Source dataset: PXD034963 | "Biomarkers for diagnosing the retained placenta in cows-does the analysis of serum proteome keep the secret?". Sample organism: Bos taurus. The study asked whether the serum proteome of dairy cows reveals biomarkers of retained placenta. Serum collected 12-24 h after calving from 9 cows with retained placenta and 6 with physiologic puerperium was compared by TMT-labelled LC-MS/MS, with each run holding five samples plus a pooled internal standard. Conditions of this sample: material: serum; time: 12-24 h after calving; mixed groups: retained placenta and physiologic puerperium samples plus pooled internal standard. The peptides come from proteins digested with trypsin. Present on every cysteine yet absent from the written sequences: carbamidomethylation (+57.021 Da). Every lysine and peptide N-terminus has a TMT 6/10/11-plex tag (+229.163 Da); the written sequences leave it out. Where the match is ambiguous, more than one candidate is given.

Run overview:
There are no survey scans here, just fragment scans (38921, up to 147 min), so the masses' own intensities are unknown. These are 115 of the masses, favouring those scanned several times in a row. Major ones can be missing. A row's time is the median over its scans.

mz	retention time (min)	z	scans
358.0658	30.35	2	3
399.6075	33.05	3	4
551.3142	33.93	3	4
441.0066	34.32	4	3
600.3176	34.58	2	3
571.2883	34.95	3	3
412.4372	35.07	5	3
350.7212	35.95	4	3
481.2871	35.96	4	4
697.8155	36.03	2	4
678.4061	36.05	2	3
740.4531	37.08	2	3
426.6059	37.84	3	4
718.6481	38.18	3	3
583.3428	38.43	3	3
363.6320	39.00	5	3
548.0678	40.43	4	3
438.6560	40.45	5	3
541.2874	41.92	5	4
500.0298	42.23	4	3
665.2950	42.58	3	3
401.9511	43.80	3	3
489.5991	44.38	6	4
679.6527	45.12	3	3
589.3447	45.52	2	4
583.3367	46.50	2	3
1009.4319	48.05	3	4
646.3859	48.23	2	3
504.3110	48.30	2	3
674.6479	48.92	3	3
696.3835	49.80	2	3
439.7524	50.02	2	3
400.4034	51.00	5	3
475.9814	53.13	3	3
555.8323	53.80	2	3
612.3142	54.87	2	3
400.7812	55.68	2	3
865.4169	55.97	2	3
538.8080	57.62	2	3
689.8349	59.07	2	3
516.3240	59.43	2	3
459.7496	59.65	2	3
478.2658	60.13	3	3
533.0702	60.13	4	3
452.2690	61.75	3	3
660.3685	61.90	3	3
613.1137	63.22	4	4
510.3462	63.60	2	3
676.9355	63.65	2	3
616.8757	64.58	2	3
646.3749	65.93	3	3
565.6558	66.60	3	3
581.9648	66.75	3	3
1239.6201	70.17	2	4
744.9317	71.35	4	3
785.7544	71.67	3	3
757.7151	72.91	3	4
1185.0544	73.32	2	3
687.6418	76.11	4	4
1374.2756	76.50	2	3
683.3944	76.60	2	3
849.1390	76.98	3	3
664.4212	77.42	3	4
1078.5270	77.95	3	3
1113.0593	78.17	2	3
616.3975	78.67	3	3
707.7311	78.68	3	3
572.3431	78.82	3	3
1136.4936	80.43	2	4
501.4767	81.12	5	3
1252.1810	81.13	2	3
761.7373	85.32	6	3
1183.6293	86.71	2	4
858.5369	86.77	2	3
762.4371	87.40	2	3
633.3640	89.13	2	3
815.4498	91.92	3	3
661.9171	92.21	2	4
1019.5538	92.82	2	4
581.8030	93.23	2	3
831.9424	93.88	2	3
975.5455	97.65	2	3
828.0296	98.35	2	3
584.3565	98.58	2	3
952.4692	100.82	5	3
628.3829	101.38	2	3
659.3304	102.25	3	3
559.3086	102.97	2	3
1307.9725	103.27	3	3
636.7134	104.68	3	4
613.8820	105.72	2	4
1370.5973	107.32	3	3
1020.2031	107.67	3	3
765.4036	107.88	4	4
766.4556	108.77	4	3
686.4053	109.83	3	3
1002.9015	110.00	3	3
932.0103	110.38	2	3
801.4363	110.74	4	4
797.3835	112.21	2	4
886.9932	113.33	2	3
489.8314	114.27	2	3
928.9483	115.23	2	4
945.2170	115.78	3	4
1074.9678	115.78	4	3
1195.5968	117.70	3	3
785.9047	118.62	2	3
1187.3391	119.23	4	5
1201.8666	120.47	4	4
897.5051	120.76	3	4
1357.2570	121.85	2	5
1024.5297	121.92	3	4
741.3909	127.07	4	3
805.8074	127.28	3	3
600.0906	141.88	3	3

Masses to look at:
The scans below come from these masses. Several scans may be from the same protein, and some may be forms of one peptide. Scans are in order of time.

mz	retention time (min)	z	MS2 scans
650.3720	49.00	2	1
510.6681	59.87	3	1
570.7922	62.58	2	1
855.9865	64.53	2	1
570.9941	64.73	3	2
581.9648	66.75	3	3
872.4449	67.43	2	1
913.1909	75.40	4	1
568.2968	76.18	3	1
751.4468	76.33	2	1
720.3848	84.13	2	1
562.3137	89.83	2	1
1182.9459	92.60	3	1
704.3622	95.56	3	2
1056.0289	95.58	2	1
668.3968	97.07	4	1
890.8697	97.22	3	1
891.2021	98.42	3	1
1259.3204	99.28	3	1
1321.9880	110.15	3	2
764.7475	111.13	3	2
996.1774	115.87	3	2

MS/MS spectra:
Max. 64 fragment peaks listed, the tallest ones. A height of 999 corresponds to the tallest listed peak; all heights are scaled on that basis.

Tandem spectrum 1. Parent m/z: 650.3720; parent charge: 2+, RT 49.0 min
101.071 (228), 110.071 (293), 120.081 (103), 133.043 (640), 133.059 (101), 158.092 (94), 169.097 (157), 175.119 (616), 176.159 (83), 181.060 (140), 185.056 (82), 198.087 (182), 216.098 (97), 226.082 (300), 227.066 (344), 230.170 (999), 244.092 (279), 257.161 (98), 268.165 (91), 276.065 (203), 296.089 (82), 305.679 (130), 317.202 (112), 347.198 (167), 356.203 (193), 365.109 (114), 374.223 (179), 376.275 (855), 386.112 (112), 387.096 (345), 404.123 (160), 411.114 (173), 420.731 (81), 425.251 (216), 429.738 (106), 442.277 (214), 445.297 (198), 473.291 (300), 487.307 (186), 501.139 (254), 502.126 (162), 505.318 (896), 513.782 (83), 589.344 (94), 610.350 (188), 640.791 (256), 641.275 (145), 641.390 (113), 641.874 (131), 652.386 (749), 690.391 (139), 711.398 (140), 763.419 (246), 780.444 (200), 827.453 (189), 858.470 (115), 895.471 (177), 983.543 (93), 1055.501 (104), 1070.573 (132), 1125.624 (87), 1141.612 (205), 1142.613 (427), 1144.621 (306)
Ion assignments: y(1) at 175.12; y(4) at 442.28; y(5) at 589.34; y(6) at 690.39; y(7) at 827.45; y(9) at 983.54; b(1) at 317.20; b(2) at 374.22; b(3) at 473.29; b(4) at 610.35; b(5) at 711.40; b(5)^2 at 356.20; b(6) at 858.47; b(6)^2 at 429.74; b(8)^2 at 513.78; b(9) at 1125.62; y(1)-17 at 158.09; y(2)-17 at 257.16; y(4)-17 at 425.25; b(5)-18^2 at 347.20; b(6)-18^2 at 420.73; a(3) at 445.30; int PAV at 268.17; H immonium at 110.07; F immonium at 120.08; tag ion at 230.17
What it could be:
  SGVHTFPAVR (prob. 99%)

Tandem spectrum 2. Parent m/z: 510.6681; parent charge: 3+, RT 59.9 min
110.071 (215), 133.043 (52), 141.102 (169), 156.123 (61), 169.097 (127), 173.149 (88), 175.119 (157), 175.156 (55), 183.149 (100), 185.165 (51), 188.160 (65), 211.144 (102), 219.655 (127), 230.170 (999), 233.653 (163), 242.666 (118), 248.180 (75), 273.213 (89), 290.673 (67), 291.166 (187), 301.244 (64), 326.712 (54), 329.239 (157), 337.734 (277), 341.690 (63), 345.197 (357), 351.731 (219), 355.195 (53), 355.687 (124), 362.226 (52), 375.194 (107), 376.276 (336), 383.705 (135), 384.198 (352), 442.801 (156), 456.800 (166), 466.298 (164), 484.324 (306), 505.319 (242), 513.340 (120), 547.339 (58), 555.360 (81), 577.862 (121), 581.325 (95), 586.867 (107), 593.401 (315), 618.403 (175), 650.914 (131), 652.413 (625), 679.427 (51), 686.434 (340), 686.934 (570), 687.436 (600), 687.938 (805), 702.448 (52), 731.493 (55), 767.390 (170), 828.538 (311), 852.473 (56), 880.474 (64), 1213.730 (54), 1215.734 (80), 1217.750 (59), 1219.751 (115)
Ion assignments: y(1) at 376.28; y(2) at 505.32; y(3) at 618.40; y(5) at 828.54; y(6)^2 at 593.40; b(1) at 345.20; b(2) at 702.45; b(2)^2 at 351.73; b(4)^2 at 456.80; b(5)^2 at 513.34; b(6)^2 at 577.86; tag ion at 230.17
What it could be:
  DKLPLEK (prob. 90%)
  DKPLLEK (prob. 5%)
Two adjacent residues could be the other way round.

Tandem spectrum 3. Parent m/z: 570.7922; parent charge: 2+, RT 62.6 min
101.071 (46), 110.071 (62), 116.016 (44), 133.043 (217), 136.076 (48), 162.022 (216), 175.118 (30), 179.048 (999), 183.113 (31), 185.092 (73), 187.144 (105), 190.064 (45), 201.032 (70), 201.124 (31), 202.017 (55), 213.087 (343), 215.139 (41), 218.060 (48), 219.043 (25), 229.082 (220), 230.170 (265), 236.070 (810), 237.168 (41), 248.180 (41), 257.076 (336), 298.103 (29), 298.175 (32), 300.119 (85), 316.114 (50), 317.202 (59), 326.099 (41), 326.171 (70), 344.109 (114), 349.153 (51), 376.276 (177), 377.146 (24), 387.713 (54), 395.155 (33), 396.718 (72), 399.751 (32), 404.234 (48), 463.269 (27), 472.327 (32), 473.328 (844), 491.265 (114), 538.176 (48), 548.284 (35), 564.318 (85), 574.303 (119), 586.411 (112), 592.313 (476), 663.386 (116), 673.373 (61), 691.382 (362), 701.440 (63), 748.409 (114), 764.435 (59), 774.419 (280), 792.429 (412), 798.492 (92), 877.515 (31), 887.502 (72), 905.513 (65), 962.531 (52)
Ion assignments: y(1) at 179.05; y(2) at 236.07; y(3) at 349.15; b(1) at 317.20; b(2) at 404.23; b(3) at 491.27; b(4) at 592.31; b(5) at 691.38; b(6) at 792.43; b(7) at 905.51; b(8) at 962.53; y(2)-18 at 218.06; b(4)-18 at 574.30; b(5)-18 at 673.37; b(6)-18 at 774.42; b(7)-18 at 887.50; a(3) at 463.27; a(4) at 564.32; a(5) at 663.39; a(6) at 764.44; a(7) at 877.52; int TV-18 at 183.11; int TL-28 at 187.14; int TV at 201.12; int TL at 215.14; C(cam) immonium at 133.04; tag ion at 230.17
What it could be:
  SSSTVTLGC (prob. 99%)

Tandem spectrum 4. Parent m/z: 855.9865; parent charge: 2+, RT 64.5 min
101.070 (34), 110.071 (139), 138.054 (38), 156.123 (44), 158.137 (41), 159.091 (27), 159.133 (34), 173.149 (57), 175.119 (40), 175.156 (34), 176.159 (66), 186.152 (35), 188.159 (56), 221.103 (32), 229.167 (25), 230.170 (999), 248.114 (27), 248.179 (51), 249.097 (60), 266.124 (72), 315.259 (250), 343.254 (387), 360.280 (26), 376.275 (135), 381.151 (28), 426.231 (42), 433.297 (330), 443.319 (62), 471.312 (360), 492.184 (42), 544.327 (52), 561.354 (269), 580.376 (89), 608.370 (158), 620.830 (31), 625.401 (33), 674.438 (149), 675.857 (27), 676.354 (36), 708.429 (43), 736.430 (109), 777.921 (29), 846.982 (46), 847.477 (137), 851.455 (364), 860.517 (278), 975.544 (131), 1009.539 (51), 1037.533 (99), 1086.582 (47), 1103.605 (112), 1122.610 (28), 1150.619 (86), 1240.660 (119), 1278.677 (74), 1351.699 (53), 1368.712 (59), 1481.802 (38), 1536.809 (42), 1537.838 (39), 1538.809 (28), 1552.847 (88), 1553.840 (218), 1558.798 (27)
Ion assignments: y(1) at 376.28; y(2) at 433.30; y(3) at 561.35; y(4) at 674.44; y(5) at 860.52; y(6) at 975.54; y(7) at 1103.61; y(8) at 1240.66; y(8)^2 at 620.83; y(9) at 1368.71; b(1) at 343.25; b(2) at 471.31; b(3) at 608.37; b(4) at 736.43; b(5) at 851.46; b(5)^2 at 426.23; b(6) at 1037.53; b(7) at 1150.62; b(8) at 1278.68; y(3)-17 at 544.33; y(7)-17 at 1086.58; y(9)-17 at 1351.70; y(9)-18^2 at 675.86; y(9)-17^2 at 676.35; a(1) at 315.26; a(2) at 443.32; a(3) at 580.38; a(4) at 708.43; a(6) at 1009.54; precursor-18^2 at 846.98; precursor-17^2 at 847.48; int QH at 266.12; int HQD at 381.15; Q immonium at 101.07; H immonium at 110.07; W immonium at 159.09; tag ion at 230.17
What it could be:
  IQHQDWLQGK (prob. 99%)

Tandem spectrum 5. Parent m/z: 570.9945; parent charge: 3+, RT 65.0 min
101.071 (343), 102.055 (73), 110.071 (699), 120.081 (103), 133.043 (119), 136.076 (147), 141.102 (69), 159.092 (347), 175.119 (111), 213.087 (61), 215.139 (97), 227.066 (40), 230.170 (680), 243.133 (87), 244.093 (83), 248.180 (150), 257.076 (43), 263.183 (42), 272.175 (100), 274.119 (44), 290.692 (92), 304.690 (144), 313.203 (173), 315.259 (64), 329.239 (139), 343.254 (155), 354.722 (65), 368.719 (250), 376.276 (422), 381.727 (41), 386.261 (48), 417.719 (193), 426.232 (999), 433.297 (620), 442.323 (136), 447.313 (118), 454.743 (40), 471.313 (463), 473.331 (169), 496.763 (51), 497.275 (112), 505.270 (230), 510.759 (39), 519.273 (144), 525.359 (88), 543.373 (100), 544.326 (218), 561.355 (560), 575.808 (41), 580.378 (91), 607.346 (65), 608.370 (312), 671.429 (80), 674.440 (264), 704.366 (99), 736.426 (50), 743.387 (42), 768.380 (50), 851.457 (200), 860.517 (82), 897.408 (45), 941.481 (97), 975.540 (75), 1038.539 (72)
The same neutral mass as scan 4, at another charge and at about the same time. Recurring here: that scan's b(5), b(5)^2, y(1), y(2), y(3), y(4), y(5) and y(6).
Ion assignments: y(1) at 376.28; y(2) at 433.30; y(3) at 561.36; y(4) at 674.44; y(5) at 860.52; y(6) at 975.54; b(1) at 343.25; b(2) at 471.31; b(3) at 608.37; b(3)^2 at 304.69; b(4) at 736.43; b(4)^2 at 368.72; b(5) at 851.46; b(5)^2 at 426.23; b(6)^2 at 519.27; b(7)^2 at 575.81; y(3)-17 at 544.33; b(5)-17^2 at 417.72; b(6)-17^2 at 510.76; a(1) at 315.26; a(3) at 580.38; int QD at 244.09; Q immonium at 101.07; H immonium at 110.07; W immonium at 159.09; tag ion at 230.17
What it could be:
  IQHQDWLQGK (prob. 99%)

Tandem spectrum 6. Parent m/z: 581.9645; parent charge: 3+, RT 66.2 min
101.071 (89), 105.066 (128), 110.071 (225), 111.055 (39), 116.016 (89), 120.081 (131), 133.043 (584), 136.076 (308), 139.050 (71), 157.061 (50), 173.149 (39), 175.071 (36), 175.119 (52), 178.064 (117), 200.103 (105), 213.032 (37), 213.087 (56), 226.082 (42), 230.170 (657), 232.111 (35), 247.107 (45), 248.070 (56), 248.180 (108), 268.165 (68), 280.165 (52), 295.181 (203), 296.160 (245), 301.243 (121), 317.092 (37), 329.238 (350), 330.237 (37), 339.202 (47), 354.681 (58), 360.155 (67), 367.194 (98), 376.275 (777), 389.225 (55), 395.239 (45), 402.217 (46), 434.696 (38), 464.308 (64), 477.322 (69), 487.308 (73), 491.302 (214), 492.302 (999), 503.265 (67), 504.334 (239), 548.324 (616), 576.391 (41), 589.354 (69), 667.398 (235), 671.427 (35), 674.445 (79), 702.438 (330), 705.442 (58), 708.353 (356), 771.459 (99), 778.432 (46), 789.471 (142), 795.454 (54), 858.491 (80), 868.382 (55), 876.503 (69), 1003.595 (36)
Ion assignments: y(1) at 376.28; y(2) at 491.30; y(3) at 548.32; y(4) at 708.35; y(4)^2 at 354.68; y(5) at 868.38; y(5)^2 at 434.70; b(1) at 329.24; b(2) at 492.30; b(3) at 589.35; b(4) at 702.44; b(5) at 789.47; b(6) at 876.50; b(5)-18 at 771.46; b(6)-18 at 858.49; a(1) at 301.24; a(2) at 464.31; a(4) at 674.45; int SS-18 at 157.06; int SS at 175.07; int SC at 248.07; C(cam) immonium at 133.04; Y immonium at 136.08; tag ion at 230.17
What it could be:
  VYPLSSCCGDK (prob. 99%)

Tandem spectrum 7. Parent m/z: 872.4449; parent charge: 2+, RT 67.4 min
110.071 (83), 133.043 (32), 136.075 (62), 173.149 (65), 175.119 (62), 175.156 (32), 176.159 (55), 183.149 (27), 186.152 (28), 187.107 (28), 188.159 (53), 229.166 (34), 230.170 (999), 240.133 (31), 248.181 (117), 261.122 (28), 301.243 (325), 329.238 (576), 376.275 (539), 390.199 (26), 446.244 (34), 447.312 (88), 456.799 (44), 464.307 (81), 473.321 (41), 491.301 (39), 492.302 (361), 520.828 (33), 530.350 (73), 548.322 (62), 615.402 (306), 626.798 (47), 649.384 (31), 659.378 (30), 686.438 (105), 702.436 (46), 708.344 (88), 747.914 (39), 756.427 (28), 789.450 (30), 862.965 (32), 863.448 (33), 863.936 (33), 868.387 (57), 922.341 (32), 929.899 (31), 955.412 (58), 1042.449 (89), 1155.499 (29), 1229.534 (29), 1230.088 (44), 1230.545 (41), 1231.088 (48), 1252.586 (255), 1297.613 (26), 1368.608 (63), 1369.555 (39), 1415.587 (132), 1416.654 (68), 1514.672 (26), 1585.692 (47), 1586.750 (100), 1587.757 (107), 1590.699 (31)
The same neutral mass as scan 6, in a different charge state. The peaks in common include scan 6's b(1), b(2), b(4), y(1), y(2), y(3) and y(5).
Ion assignments: y(1) at 376.28; y(2) at 491.30; y(3) at 548.32; y(5) at 868.39; y(6) at 955.41; y(7) at 1042.45; y(9) at 1252.59; y(9)^2 at 626.80; b(1) at 329.24; b(2) at 492.30; b(4) at 702.44; b(10) at 1368.61; a(1) at 301.24; a(2) at 464.31; precursor-18^2 at 863.45; precursor-17^2 at 863.94; int YP at 261.12; C(cam) immonium at 133.04; Y immonium at 136.08; tag ion at 230.17
What it could be:
  VYPLSSCCGDK (prob. 99%)

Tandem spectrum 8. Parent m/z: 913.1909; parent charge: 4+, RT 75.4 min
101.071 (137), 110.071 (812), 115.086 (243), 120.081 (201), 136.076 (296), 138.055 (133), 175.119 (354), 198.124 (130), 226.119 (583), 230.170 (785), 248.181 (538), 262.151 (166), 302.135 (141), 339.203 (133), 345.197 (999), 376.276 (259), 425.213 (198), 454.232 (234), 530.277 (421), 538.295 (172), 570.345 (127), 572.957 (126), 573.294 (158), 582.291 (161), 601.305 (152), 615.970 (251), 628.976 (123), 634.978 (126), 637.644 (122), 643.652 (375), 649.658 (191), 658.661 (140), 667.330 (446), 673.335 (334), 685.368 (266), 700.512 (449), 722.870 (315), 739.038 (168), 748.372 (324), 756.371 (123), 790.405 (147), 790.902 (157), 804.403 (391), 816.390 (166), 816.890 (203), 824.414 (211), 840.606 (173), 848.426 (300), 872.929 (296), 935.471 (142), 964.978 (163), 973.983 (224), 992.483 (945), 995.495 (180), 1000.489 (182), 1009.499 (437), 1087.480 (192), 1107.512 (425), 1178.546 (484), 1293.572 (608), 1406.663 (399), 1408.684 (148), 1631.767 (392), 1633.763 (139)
Ion assignments: y(1) at 175.12; y(2) at 262.15; y(3) at 425.21; y(4) at 538.30; y(5) at 685.37; y(6) at 848.43; y(7) at 935.47; y(8) at 992.48; y(9) at 1107.51; y(10) at 1178.55; y(11) at 1293.57; y(12) at 1406.66; y(14) at 1631.77; y(14)^2 at 816.39; b(1) at 345.20; b(3) at 530.28; b(5) at 756.37; b(8) at 1087.48; b(9)^2 at 722.87; b(10)^2 at 804.40; b(11)^2 at 872.93; b(11)^3 at 582.29; b(12)^3 at 615.97; b(13)^2 at 973.98; b(13)^3 at 649.66; b(14)^2 at 1009.50; b(14)^3 at 673.34; b(16)^3 at 748.37; b(18)^3 at 824.41; b(13)-18^2 at 964.98; b(14)-18^2 at 1000.49; int QP-28 at 198.12; int QP at 226.12; int PQL at 339.20; int PQLD at 454.23; Q immonium at 101.07; H immonium at 110.07; F immonium at 120.08; Y immonium at 136.08; tag ion at 230.17; y(14)^2 13C at 816.89
What it could be:
  N(deam)GQPESEDKYHTTAPQLDADGSYFLYSR as its M+1 isotope (prob. 90%)

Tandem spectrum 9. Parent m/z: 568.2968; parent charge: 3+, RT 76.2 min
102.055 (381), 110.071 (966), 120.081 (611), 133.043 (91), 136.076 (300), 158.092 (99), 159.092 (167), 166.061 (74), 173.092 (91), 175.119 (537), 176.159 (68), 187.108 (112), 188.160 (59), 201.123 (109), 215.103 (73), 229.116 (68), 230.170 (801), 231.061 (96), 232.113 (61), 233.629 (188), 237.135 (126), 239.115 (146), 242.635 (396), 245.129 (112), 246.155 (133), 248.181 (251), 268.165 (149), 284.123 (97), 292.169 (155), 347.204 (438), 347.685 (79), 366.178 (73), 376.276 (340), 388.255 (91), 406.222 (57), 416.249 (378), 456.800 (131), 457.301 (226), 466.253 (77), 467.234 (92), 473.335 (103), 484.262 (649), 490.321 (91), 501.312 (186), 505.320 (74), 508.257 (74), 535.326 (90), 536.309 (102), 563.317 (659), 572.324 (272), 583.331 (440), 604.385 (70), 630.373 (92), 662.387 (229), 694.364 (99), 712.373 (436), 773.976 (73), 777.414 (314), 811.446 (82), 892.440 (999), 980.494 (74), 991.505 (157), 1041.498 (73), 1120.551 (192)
Ion assignments: y(1) at 175.12; y(2) at 246.16; y(3) at 347.20; y(4) at 484.26; y(4)^2 at 242.64; y(5) at 583.33; y(5)^2 at 292.17; y(6) at 712.37; y(7) at 811.45; y(7)^2 at 406.22; y(9) at 1041.50; b(1) at 416.25; b(2) at 563.32; b(3) at 662.39; b(4) at 777.41; b(5) at 892.44; b(6) at 991.51; b(7) at 1120.55; y(1)-17 at 158.09; y(4)-18 at 466.25; y(4)-17 at 467.23; y(4)-18^2 at 233.63; y(6)-18 at 694.36; y(6)-18^2 at 347.69; a(1) at 388.26; a(2) at 535.33; int TA at 173.09; int VD-28 at 187.11; int VE-28 at 201.12; int VD at 215.10; int VE at 229.12; int DD at 231.06; int VH at 237.14; int HT at 239.12; int EVH at 366.18; E immonium at 102.06; H immonium at 110.07; F immonium at 120.08; W immonium at 159.09; tag ion at 230.17
What it could be:
  WFVDDVEVHTAR (prob. 99%)

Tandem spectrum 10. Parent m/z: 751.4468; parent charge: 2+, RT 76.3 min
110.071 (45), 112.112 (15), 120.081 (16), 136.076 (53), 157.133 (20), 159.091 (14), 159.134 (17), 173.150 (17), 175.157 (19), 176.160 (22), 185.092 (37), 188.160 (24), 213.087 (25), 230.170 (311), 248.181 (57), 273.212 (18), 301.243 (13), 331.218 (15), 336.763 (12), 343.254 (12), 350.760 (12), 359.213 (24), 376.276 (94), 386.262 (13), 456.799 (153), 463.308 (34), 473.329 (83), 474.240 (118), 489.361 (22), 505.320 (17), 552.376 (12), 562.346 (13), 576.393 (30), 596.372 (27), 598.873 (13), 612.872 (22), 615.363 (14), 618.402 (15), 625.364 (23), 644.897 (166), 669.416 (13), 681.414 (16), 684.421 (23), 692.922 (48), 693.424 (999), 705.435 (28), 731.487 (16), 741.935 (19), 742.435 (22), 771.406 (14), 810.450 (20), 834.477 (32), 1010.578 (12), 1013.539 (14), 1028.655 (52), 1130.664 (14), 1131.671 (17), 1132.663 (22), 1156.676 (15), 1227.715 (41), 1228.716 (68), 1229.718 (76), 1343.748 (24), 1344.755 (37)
Ion assignments: y(1) at 376.28; y(2) at 489.36; y(3) at 618.40; y(4) at 731.49; y(7) at 1028.66; b(1) at 359.21; b(2) at 474.24; b(5) at 771.41; b(7) at 1013.54; a(1) at 331.22; precursor-18^2 at 742.44; tag ion at 230.17
What it could be:
  EDPTVLELK (prob. 90%)

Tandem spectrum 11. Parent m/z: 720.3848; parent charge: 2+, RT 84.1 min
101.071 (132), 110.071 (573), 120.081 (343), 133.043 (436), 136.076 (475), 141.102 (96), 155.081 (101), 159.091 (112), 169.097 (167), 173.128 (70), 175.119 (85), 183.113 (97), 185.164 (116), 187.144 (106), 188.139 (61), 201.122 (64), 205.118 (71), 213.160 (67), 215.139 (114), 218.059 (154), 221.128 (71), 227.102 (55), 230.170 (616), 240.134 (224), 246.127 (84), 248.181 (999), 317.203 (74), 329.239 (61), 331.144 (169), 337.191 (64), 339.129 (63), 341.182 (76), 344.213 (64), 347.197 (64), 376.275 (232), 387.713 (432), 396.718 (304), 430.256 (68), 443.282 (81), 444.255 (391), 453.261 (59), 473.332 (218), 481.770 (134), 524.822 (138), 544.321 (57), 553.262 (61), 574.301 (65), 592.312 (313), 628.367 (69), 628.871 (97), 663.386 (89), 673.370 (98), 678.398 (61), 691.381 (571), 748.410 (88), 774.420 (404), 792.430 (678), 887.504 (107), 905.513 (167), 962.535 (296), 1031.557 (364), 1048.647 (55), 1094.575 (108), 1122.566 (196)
Against scan 3, this peptide measures about 299.19 Da heavier. The peaks in common include scan 3's b(1), b(4), b(5), b(6), b(7) and b(8).
Ion assignments: y(2) at 205.12; b(1) at 317.20; b(4) at 592.31; b(5) at 691.38; b(6) at 792.43; b(7) at 905.51; b(8) at 962.54; b(9) at 1122.57; b(4)-18 at 574.30; b(5)-18 at 673.37; b(6)-18 at 774.42; b(7)-18 at 887.50; a(5) at 663.39; a(9) at 1094.58; int LGC at 331.14; C(cam) immonium at 133.04; tag ion at 230.17
What it could be:
  SSSTVTLGCLVS (prob. 99%)

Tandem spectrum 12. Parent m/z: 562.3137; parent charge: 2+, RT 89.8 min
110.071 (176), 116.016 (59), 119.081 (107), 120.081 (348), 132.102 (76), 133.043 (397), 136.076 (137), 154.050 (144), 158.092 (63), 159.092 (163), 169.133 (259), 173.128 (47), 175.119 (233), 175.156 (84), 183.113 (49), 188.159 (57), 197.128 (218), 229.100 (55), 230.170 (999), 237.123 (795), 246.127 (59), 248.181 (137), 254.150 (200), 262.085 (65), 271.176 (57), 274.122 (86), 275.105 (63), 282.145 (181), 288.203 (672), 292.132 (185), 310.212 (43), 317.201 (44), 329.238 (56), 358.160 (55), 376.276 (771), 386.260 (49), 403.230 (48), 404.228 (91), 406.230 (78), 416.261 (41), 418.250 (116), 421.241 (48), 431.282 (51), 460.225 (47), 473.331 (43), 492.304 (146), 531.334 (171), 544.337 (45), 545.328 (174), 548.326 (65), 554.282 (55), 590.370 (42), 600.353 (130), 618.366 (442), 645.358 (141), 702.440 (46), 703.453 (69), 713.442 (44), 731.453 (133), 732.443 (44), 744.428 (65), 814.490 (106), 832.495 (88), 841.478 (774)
Ion assignments: y(1) at 132.10; y(2) at 292.13; b(1) at 317.20; b(2) at 418.25; b(3) at 531.33; b(4) at 618.37; b(5) at 731.45; b(6) at 832.50; y(2)-18 at 274.12; b(4)-18 at 600.35; b(5)-18 at 713.44; b(6)-18 at 814.49; a(4) at 590.37; a(5) at 703.45; C(cam) immonium at 133.04; tag ion at 230.17
What it could be:
  STLSLTCL (prob. 90%)

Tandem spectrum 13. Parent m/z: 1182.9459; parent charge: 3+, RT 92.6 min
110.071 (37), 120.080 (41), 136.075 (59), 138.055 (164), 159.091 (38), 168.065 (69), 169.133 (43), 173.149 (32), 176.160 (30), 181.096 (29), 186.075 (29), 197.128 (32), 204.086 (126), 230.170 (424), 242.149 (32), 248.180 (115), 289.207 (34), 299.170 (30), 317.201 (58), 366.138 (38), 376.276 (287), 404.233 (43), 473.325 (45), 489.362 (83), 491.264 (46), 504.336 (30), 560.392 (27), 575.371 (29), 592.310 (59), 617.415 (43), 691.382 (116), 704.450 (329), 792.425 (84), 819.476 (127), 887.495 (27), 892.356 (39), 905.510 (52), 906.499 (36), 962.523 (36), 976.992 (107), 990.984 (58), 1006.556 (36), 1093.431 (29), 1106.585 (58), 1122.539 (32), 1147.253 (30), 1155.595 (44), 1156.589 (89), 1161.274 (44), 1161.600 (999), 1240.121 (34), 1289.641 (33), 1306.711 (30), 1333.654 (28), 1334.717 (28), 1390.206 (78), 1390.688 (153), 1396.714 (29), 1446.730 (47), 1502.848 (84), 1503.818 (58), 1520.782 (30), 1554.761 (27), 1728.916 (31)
Relative to scan 11, the neutral mass is about 2107.06 Da heavier. The peaks in common include scan 11's b(1), b(4), b(5), b(6), b(7) and b(8).
Ion assignments: y(1) at 376.28; y(2) at 489.36; y(3) at 560.39; y(4) at 617.42; y(5) at 704.45; y(6) at 819.48; y(8) at 1106.59; y(10) at 1306.71; y(12) at 1502.85; y(14) at 1728.92; y(19)^2 at 1156.59; b(1) at 317.20; b(2) at 404.23; b(3) at 491.26; b(4) at 592.31; b(5) at 691.38; b(6) at 792.43; b(7) at 905.51; b(8) at 962.52; b(11) at 1334.72; b(7)-18 at 887.50; a(1) at 289.21; precursor-64^3 at 1161.60; int GAL at 242.15; Y immonium at 136.08; W immonium at 159.09; tag ion at 230.17
What it could be:
  SSSTVTLGCLVSSYM(ox)PEPVTVTWN(deam)SGALK (prob. 95%)

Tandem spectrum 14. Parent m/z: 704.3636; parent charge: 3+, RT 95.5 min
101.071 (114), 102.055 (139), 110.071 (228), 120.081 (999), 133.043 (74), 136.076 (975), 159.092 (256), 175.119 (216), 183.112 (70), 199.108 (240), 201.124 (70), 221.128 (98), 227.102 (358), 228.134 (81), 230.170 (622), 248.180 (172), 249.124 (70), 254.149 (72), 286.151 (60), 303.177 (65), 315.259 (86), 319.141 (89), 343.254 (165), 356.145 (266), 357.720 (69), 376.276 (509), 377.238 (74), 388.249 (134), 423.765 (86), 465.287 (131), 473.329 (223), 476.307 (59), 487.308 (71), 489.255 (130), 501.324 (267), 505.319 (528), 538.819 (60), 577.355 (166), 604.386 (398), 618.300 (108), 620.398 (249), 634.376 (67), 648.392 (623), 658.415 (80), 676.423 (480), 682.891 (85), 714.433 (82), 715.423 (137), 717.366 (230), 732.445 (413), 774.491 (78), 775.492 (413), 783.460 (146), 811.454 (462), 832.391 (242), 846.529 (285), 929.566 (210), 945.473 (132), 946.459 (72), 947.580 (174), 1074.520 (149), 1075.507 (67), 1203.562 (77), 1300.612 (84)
Ion assignments: y(1) at 175.12; y(2) at 303.18; y(3) at 489.26; y(4) at 618.30; y(5) at 717.37; y(6) at 832.39; y(7) at 945.47; y(8) at 1074.52; y(9) at 1203.56; y(10) at 1300.61; b(1) at 343.25; b(3) at 501.32; b(4) at 648.39; b(5) at 811.45; y(2)-17 at 286.15; a(1) at 315.26; a(3) at 473.33; a(4) at 620.40; a(5) at 783.46; int PE-28 at 199.11; int PE at 227.10; int PEE at 356.15; Q immonium at 101.07; E immonium at 102.06; F immonium at 120.08; Y immonium at 136.08; W immonium at 159.09; tag ion at 230.17
What it could be:
  ITGFYPEEIDVEWQR (prob. 99%)

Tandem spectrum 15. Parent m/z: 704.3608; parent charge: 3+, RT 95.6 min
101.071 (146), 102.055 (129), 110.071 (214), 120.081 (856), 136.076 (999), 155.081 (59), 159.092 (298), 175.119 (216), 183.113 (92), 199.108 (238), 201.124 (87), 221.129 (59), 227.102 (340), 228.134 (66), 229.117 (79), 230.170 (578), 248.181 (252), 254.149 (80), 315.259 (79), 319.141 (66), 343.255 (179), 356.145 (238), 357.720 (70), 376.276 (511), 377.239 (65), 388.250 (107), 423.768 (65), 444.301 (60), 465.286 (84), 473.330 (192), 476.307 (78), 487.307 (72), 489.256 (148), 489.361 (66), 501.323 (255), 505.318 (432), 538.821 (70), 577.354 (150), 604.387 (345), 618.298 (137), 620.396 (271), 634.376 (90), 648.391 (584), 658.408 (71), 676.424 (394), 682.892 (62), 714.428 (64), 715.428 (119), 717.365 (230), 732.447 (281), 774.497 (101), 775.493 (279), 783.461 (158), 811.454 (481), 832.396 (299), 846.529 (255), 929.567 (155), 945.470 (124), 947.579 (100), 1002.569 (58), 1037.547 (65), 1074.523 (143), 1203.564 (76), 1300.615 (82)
The same precursor as scan 14 and at about the same time. The peaks in common include scan 14's y(3), y(4), y(5), y(6), y(7), y(8), y(9) and y(10).
Ion assignments: y(1) at 175.12; y(3) at 489.26; y(4) at 618.30; y(5) at 717.37; y(6) at 832.40; y(7) at 945.47; y(8) at 1074.52; y(9) at 1203.56; y(10) at 1300.62; b(1) at 343.26; b(2) at 444.30; b(3) at 501.32; b(4) at 648.39; b(5) at 811.45; b(7) at 1037.55; a(1) at 315.26; a(3) at 473.33; a(4) at 620.40; a(5) at 783.46; int PE-28 at 199.11; int ID-28 at 201.12; int PE at 227.10; int ID at 229.12; int PEE at 356.15; Q immonium at 101.07; E immonium at 102.06; F immonium at 120.08; Y immonium at 136.08; W immonium at 159.09; tag ion at 230.17
What it could be:
  ITGFYPEEIDVEWQR (prob. 99%)

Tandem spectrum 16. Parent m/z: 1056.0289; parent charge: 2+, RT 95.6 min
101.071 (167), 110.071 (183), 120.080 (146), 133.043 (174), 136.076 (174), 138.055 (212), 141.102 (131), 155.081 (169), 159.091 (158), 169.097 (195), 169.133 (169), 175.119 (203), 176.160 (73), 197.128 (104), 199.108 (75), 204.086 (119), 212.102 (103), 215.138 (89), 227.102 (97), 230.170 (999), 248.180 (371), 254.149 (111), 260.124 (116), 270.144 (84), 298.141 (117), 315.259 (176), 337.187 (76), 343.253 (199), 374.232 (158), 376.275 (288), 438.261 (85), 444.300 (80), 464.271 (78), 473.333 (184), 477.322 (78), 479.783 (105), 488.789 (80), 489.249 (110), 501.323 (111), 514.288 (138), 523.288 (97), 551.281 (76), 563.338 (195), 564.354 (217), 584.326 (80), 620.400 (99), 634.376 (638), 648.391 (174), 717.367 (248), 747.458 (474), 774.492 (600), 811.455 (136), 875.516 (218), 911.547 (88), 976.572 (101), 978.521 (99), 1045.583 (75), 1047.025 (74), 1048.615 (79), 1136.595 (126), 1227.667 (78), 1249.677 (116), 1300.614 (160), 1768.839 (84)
Same neutral mass as scan 15, at another charge and at about the same time. Recurring here: that scan's b(1), b(2), b(3), b(4), b(5), y(1), y(5) and y(10).
Ion assignments: y(1) at 175.12; y(5) at 717.37; y(10) at 1300.61; b(1) at 343.25; b(2) at 444.30; b(3) at 501.32; b(4) at 648.39; b(5) at 811.46; a(1) at 315.26; a(3) at 473.33; a(4) at 620.40; precursor-18^2 at 1047.03; Q immonium at 101.07; F immonium at 120.08; Y immonium at 136.08; W immonium at 159.09; tag ion at 230.17
What it could be:
  ITGFYPEEIDVEWQR (prob. 90%)

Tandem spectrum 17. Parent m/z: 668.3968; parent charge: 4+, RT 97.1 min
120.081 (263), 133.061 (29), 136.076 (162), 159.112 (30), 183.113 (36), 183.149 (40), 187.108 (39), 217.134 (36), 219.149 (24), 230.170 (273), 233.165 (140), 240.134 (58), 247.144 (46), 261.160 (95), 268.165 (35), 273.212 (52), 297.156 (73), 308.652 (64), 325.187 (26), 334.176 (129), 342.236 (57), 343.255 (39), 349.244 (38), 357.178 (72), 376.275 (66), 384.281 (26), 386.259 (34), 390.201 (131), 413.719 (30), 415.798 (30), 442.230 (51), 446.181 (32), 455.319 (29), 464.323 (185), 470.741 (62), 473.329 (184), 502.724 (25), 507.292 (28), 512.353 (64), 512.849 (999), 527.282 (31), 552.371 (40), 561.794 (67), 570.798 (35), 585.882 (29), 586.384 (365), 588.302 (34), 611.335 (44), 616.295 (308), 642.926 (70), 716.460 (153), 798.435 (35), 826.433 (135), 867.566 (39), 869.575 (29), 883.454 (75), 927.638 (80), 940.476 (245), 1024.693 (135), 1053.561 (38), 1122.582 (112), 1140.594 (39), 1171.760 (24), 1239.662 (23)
Ion assignments: y(1) at 376.28; y(2) at 473.33; y(3)^2 at 415.80; y(4) at 927.64; y(4)^2 at 464.32; y(5) at 1024.69; y(5)^2 at 512.85; y(5)^3 at 342.24; y(6) at 1171.76; y(6)^2 at 586.38; y(7)^2 at 642.93; y(8)^2 at 716.46; b(1) at 390.20; b(3) at 616.30; b(5) at 826.43; b(6) at 883.45; b(7) at 940.48; b(8) at 1053.56; b(9) at 1140.59; b(10) at 1239.66; y(2)-18 at 455.32; b(9)-18 at 1122.58; a(3) at 588.30; a(5) at 798.44; int SV-28 at 159.11; int SV at 187.11; int VF-28 at 219.15; int FI-28 at 233.17; int VF at 247.14; int FI at 261.16; int PLG at 268.17; int PLGG at 325.19; int SVF at 334.18; int PPK at 552.37; F immonium at 120.08; tag ion at 230.17
What it could be:
  CPEPLGGLSVFIFPPKPK (prob. 99%)

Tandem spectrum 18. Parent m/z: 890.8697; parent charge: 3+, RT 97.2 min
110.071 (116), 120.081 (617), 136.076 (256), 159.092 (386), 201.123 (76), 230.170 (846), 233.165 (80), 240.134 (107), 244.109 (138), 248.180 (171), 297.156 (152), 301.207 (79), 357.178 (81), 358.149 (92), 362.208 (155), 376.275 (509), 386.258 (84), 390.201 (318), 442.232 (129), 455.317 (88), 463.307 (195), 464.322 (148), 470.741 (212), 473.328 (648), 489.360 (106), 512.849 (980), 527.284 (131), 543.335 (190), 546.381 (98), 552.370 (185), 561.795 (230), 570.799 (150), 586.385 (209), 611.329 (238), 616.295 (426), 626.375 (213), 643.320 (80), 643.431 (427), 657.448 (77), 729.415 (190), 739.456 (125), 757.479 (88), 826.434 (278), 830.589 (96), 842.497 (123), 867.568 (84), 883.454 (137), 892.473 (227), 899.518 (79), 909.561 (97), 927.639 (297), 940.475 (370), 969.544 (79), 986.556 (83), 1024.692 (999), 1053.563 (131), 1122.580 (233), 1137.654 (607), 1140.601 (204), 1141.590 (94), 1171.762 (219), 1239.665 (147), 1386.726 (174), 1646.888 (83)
The same neutral mass as scan 17, at another charge and at about the same time. Recurring here: scan 17's y(1), y(2), y(4), y(4)^2, y(5), y(5)^2, y(6) and y(6)^2.
Ion assignments: y(1) at 376.28; y(2) at 473.33; y(3) at 830.59; y(4) at 927.64; y(4)^2 at 464.32; y(5) at 1024.69; y(5)^2 at 512.85; y(6) at 1171.76; y(6)^2 at 586.39; b(1) at 390.20; b(3) at 616.30; b(5) at 826.43; b(6) at 883.45; b(7) at 940.48; b(8) at 1053.56; b(9) at 1140.60; b(10) at 1239.67; b(11) at 1386.73; b(13) at 1646.89; y(2)-18 at 455.32; y(9)-17^2 at 757.48; b(9)-18 at 1122.58; a(1) at 362.21; int LS at 201.12; int PPK at 552.37; F immonium at 120.08; tag ion at 230.17
What it could be:
  CPEPLGGLSVFIFPPKPK (prob. 90%)

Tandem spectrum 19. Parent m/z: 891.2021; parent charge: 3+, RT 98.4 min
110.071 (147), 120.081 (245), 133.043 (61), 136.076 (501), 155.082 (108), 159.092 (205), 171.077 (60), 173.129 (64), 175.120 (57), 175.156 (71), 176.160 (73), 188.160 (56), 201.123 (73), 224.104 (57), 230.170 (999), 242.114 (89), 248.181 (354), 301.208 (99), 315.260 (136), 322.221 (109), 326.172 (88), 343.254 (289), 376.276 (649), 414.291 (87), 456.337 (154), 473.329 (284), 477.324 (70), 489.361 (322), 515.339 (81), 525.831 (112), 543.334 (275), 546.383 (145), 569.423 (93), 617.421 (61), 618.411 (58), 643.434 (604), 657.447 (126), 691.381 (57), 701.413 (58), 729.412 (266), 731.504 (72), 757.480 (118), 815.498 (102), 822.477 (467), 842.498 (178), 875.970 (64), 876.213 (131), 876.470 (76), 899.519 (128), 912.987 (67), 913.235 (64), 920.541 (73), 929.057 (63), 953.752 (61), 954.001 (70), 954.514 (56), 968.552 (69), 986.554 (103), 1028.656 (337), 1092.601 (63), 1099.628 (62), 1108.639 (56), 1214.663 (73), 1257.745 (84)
Relative to scan 10, this peptide measures about 1169.71 Da heavier. Shared peaks include scan 10's y(1), y(2) and y(7).
Ion assignments: y(1) at 376.28; y(2) at 489.36; y(7) at 1028.66; y(12)^2 at 929.06; y(15)^2 at 1108.64; b(1) at 343.25; b(2) at 456.34; b(3) at 569.42; b(5) at 815.50; b(10)^2 at 822.48; y(12)-17^2 at 920.54; y(15)-18^2 at 1099.63; a(1) at 315.26; tag ion at 230.17
What it could be:
  ILLMDLNKEDPTVLELK (prob. 99%)

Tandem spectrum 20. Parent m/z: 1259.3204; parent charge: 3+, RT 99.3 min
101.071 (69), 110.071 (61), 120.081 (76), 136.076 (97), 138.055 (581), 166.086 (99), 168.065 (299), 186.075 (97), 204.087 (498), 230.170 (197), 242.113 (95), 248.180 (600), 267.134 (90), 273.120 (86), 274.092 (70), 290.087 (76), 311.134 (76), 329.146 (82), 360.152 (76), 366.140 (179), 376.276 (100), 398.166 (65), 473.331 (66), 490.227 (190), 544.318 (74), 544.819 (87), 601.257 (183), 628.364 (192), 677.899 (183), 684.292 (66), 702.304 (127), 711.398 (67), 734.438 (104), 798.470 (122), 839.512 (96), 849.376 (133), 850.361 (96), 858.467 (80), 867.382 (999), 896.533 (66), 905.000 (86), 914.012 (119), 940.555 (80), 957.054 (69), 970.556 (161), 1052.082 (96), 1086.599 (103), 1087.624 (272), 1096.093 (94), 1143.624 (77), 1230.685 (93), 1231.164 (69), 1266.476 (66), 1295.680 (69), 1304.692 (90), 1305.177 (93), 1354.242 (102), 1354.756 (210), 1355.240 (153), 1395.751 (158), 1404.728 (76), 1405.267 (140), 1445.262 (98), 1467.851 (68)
Ion assignments: none
What it could be: no reliable match

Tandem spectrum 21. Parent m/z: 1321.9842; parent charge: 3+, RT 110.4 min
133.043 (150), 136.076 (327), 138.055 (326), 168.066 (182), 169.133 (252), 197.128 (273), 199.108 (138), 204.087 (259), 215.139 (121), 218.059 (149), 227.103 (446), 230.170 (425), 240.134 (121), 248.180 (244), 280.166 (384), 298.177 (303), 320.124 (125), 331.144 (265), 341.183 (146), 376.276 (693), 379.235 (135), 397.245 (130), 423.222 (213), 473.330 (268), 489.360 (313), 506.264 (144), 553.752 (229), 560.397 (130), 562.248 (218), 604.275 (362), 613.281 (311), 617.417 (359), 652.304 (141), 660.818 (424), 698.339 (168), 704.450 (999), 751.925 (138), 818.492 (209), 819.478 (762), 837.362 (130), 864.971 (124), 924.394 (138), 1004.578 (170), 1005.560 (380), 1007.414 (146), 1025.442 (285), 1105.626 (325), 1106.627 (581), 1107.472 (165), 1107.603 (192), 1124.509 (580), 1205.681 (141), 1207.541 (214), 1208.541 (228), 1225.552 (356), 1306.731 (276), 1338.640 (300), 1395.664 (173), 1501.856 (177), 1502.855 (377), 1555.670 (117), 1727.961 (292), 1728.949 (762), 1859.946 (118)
Relative to scan 13, the neutral mass is about 417.11 Da heavier. Shared peaks include that scan's y(2), y(3), y(4), y(5), y(6), y(10), y(12) and y(14).
Ion assignments: y(1) at 376.28; y(2) at 489.36; y(3) at 560.40; y(4) at 617.42; y(5) at 704.45; y(6) at 819.48; y(7) at 1005.56; y(9) at 1205.68; y(10) at 1306.73; y(12) at 1502.86; y(12)^2 at 751.93; y(14) at 1728.95; y(14)^2 at 864.97; b(3) at 562.25; b(6) at 837.36; b(7) at 924.39; b(8) at 1025.44; b(9) at 1124.51; b(10) at 1225.55; b(11) at 1338.64; b(12) at 1395.66; b(10)-18 at 1207.54; int PV-28 at 169.13; int PV at 197.13; int PE-28 at 199.11; int TL at 215.14; int GC at 218.06; int PE at 227.10; int PVT-18 at 280.17; int PVT at 298.18; int LGC at 331.14; int PVTV at 397.25; int PEPV at 423.22; C(cam) immonium at 133.04; Y immonium at 136.08; tag ion at 230.17; b(10)-18 13C at 1208.54
What it could be:
  CGDTSSSTVTLGCLVSSYMPEPVTVTWN(deam)SGALK (prob. 95%)

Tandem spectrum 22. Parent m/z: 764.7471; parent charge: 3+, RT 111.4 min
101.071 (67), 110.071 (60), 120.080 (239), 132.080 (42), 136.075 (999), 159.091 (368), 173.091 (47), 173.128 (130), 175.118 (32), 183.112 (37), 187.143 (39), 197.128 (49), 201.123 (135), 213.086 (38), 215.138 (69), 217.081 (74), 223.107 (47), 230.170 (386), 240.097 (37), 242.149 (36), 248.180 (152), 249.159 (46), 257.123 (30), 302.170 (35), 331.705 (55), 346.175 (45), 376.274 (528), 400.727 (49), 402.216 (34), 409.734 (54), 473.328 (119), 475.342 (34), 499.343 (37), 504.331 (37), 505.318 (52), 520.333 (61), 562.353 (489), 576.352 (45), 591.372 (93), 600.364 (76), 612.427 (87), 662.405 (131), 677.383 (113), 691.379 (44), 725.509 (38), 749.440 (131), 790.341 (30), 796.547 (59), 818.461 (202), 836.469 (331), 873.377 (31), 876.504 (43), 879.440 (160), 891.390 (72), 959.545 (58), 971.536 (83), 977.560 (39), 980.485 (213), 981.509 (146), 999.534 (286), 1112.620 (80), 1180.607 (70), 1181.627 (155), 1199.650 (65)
Ion assignments: y(1) at 376.27; b(3) at 499.34; b(4) at 662.41; b(5) at 749.44; Y immonium at 136.08; tag ion at 230.17
What it could be:
  LGVYSACKAEESCK as its M+3 isotope (prob. 35%)
  none of these (prob. 65%)

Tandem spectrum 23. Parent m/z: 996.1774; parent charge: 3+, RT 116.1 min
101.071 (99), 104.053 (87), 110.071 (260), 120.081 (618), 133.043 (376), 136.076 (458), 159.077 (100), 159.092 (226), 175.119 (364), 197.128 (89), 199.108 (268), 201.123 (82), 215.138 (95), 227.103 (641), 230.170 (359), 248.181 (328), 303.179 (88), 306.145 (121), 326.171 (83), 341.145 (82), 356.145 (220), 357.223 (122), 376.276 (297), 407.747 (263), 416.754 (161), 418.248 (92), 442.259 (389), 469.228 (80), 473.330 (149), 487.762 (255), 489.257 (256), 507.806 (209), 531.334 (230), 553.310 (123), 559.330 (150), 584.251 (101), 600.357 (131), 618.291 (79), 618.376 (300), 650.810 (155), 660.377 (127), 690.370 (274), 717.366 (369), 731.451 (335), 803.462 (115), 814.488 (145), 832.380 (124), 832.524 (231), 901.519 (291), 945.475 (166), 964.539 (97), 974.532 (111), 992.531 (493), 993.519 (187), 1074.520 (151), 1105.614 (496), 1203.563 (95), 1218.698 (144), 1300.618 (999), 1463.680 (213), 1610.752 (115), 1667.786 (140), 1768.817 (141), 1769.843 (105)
Against scan 14, this peptide measures about 875.44 Da heavier. The peaks in common include that scan's y(1), y(2), y(3), y(5), y(7), y(8), y(9) and y(10). Moved by the same mass: that scan's b(1) to 1218.70 (b(9) here).
Ion assignments: y(1) at 175.12; y(2) at 303.18; y(3) at 489.26; y(5) at 717.37; y(7) at 945.48; y(8) at 1074.52; y(9) at 1203.56; y(10) at 1300.62; y(10)^2 at 650.81; y(11) at 1463.68; y(12) at 1610.75; y(13) at 1667.79; y(14) at 1768.82; b(2) at 418.25; b(3) at 531.33; b(5) at 731.45; b(7) at 992.53; b(8) at 1105.61; b(9) at 1218.70; b(4)-18 at 600.36; b(6)-18 at 814.49; a(7) at 964.54; int TG at 159.08; int TL-18 at 197.13; int PE-28 at 199.11; int LS at 201.12; int TL at 215.14; int PE at 227.10; int TGF at 306.15; int PEE at 356.15; int PEEI at 469.23; Q immonium at 101.07; F immonium at 120.08; C(cam) immonium at 133.04; Y immonium at 136.08; W immonium at 159.09; tag ion at 230.17
What it could be:
  STLSLTCLITGFYPEEIDVEWQR (prob. 99%)

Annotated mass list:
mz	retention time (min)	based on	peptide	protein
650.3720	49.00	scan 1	SGVHTFPAVR	a variant or close relative of Ig-like domain-containing protein (A0A3Q1M3L6)
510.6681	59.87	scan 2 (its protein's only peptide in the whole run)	DKLPLEK	KAT2B (rests on one peptide)
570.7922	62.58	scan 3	SSSTVTLGC	Ig-like domain-containing protein (A0A3Q1M3L6)
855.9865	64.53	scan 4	IQHQDWLQGK	a variant or close relative of Ig-like domain-containing protein (A0A3Q1M3L6)
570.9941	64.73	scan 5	IQHQDWLQGK	a variant or close relative of Ig-like domain-containing protein (A0A3Q1M3L6)
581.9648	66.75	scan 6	VYPLSSCCGDK	Ig-like domain-containing protein (A0A3Q1M3L6)
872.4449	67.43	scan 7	VYPLSSCCGDK	Ig-like domain-containing protein (A0A3Q1M3L6)
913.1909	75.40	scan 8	N(deam)GQPESEDKYHTTAPQLDADGSYFLYSR as its M+1 isotope	a variant or close relative of Ig-like domain-containing protein (A0A3Q1M3L6)
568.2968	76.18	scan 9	WFVDDVEVHTAR	a variant or close relative of Ig-like domain-containing protein (A0A3Q1M3L6)
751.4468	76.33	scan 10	EDPTVLELK	PON1
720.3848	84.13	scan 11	SSSTVTLGCLVS	Ig-like domain-containing protein (A0A3Q1M3L6)
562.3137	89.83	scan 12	STLSLTCL	a variant or close relative of Ig-like domain-containing protein (A0A3Q1M3L6)
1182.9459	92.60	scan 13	SSSTVTLGCLVSSYM(ox)PEPVTVTWN(deam)SGALK	Ig-like domain-containing protein (A0A3Q1M3L6)
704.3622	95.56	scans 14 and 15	ITGFYPEEIDVEWQR	a variant or close relative of Ig-like domain-containing protein (A0A3Q1M3L6)
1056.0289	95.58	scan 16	ITGFYPEEIDVEWQR	a variant or close relative of Ig-like domain-containing protein (A0A3Q1M3L6)
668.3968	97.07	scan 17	CPEPLGGLSVFIFPPKPK	a variant or close relative of Ig-like domain-containing protein (A0A3Q1M3L6)
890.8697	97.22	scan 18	CPEPLGGLSVFIFPPKPK	a variant or close relative of Ig-like domain-containing protein (A0A3Q1M3L6)
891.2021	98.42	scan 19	ILLMDLNKEDPTVLELK	PON1
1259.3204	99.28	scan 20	unlabelled	-
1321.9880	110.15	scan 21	CGDTSSSTVTLGCLVSSYMPEPVTVTWN(deam)SGALK	a variant or close relative of Ig-like domain-containing protein (A0A3Q1M3L6)
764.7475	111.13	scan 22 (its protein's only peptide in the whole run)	LGVYSACKAEESCK as its M+3 isotope (only a guess)	KAT2B, if the peptide is right (rests on one peptide)
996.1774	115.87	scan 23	STLSLTCLITGFYPEEIDVEWQR	a variant or close relative of Ig-like domain-containing protein (A0A3Q1M3L6)

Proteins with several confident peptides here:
- Scans 1, 3, 4, 5, 6, 7, 8, 9, 11, 12, 13, 14, 15, 16, 17, 18, 21 and 23: 13 peptides of Ig-like domain-containing protein (A0A3Q1M3L6) or of its close relatives.
- Scans 10 and 19: 2 peptides of Paraoxonase (PON1, Q2KIW1). These scans cover residues 85-101 of its 355 residues.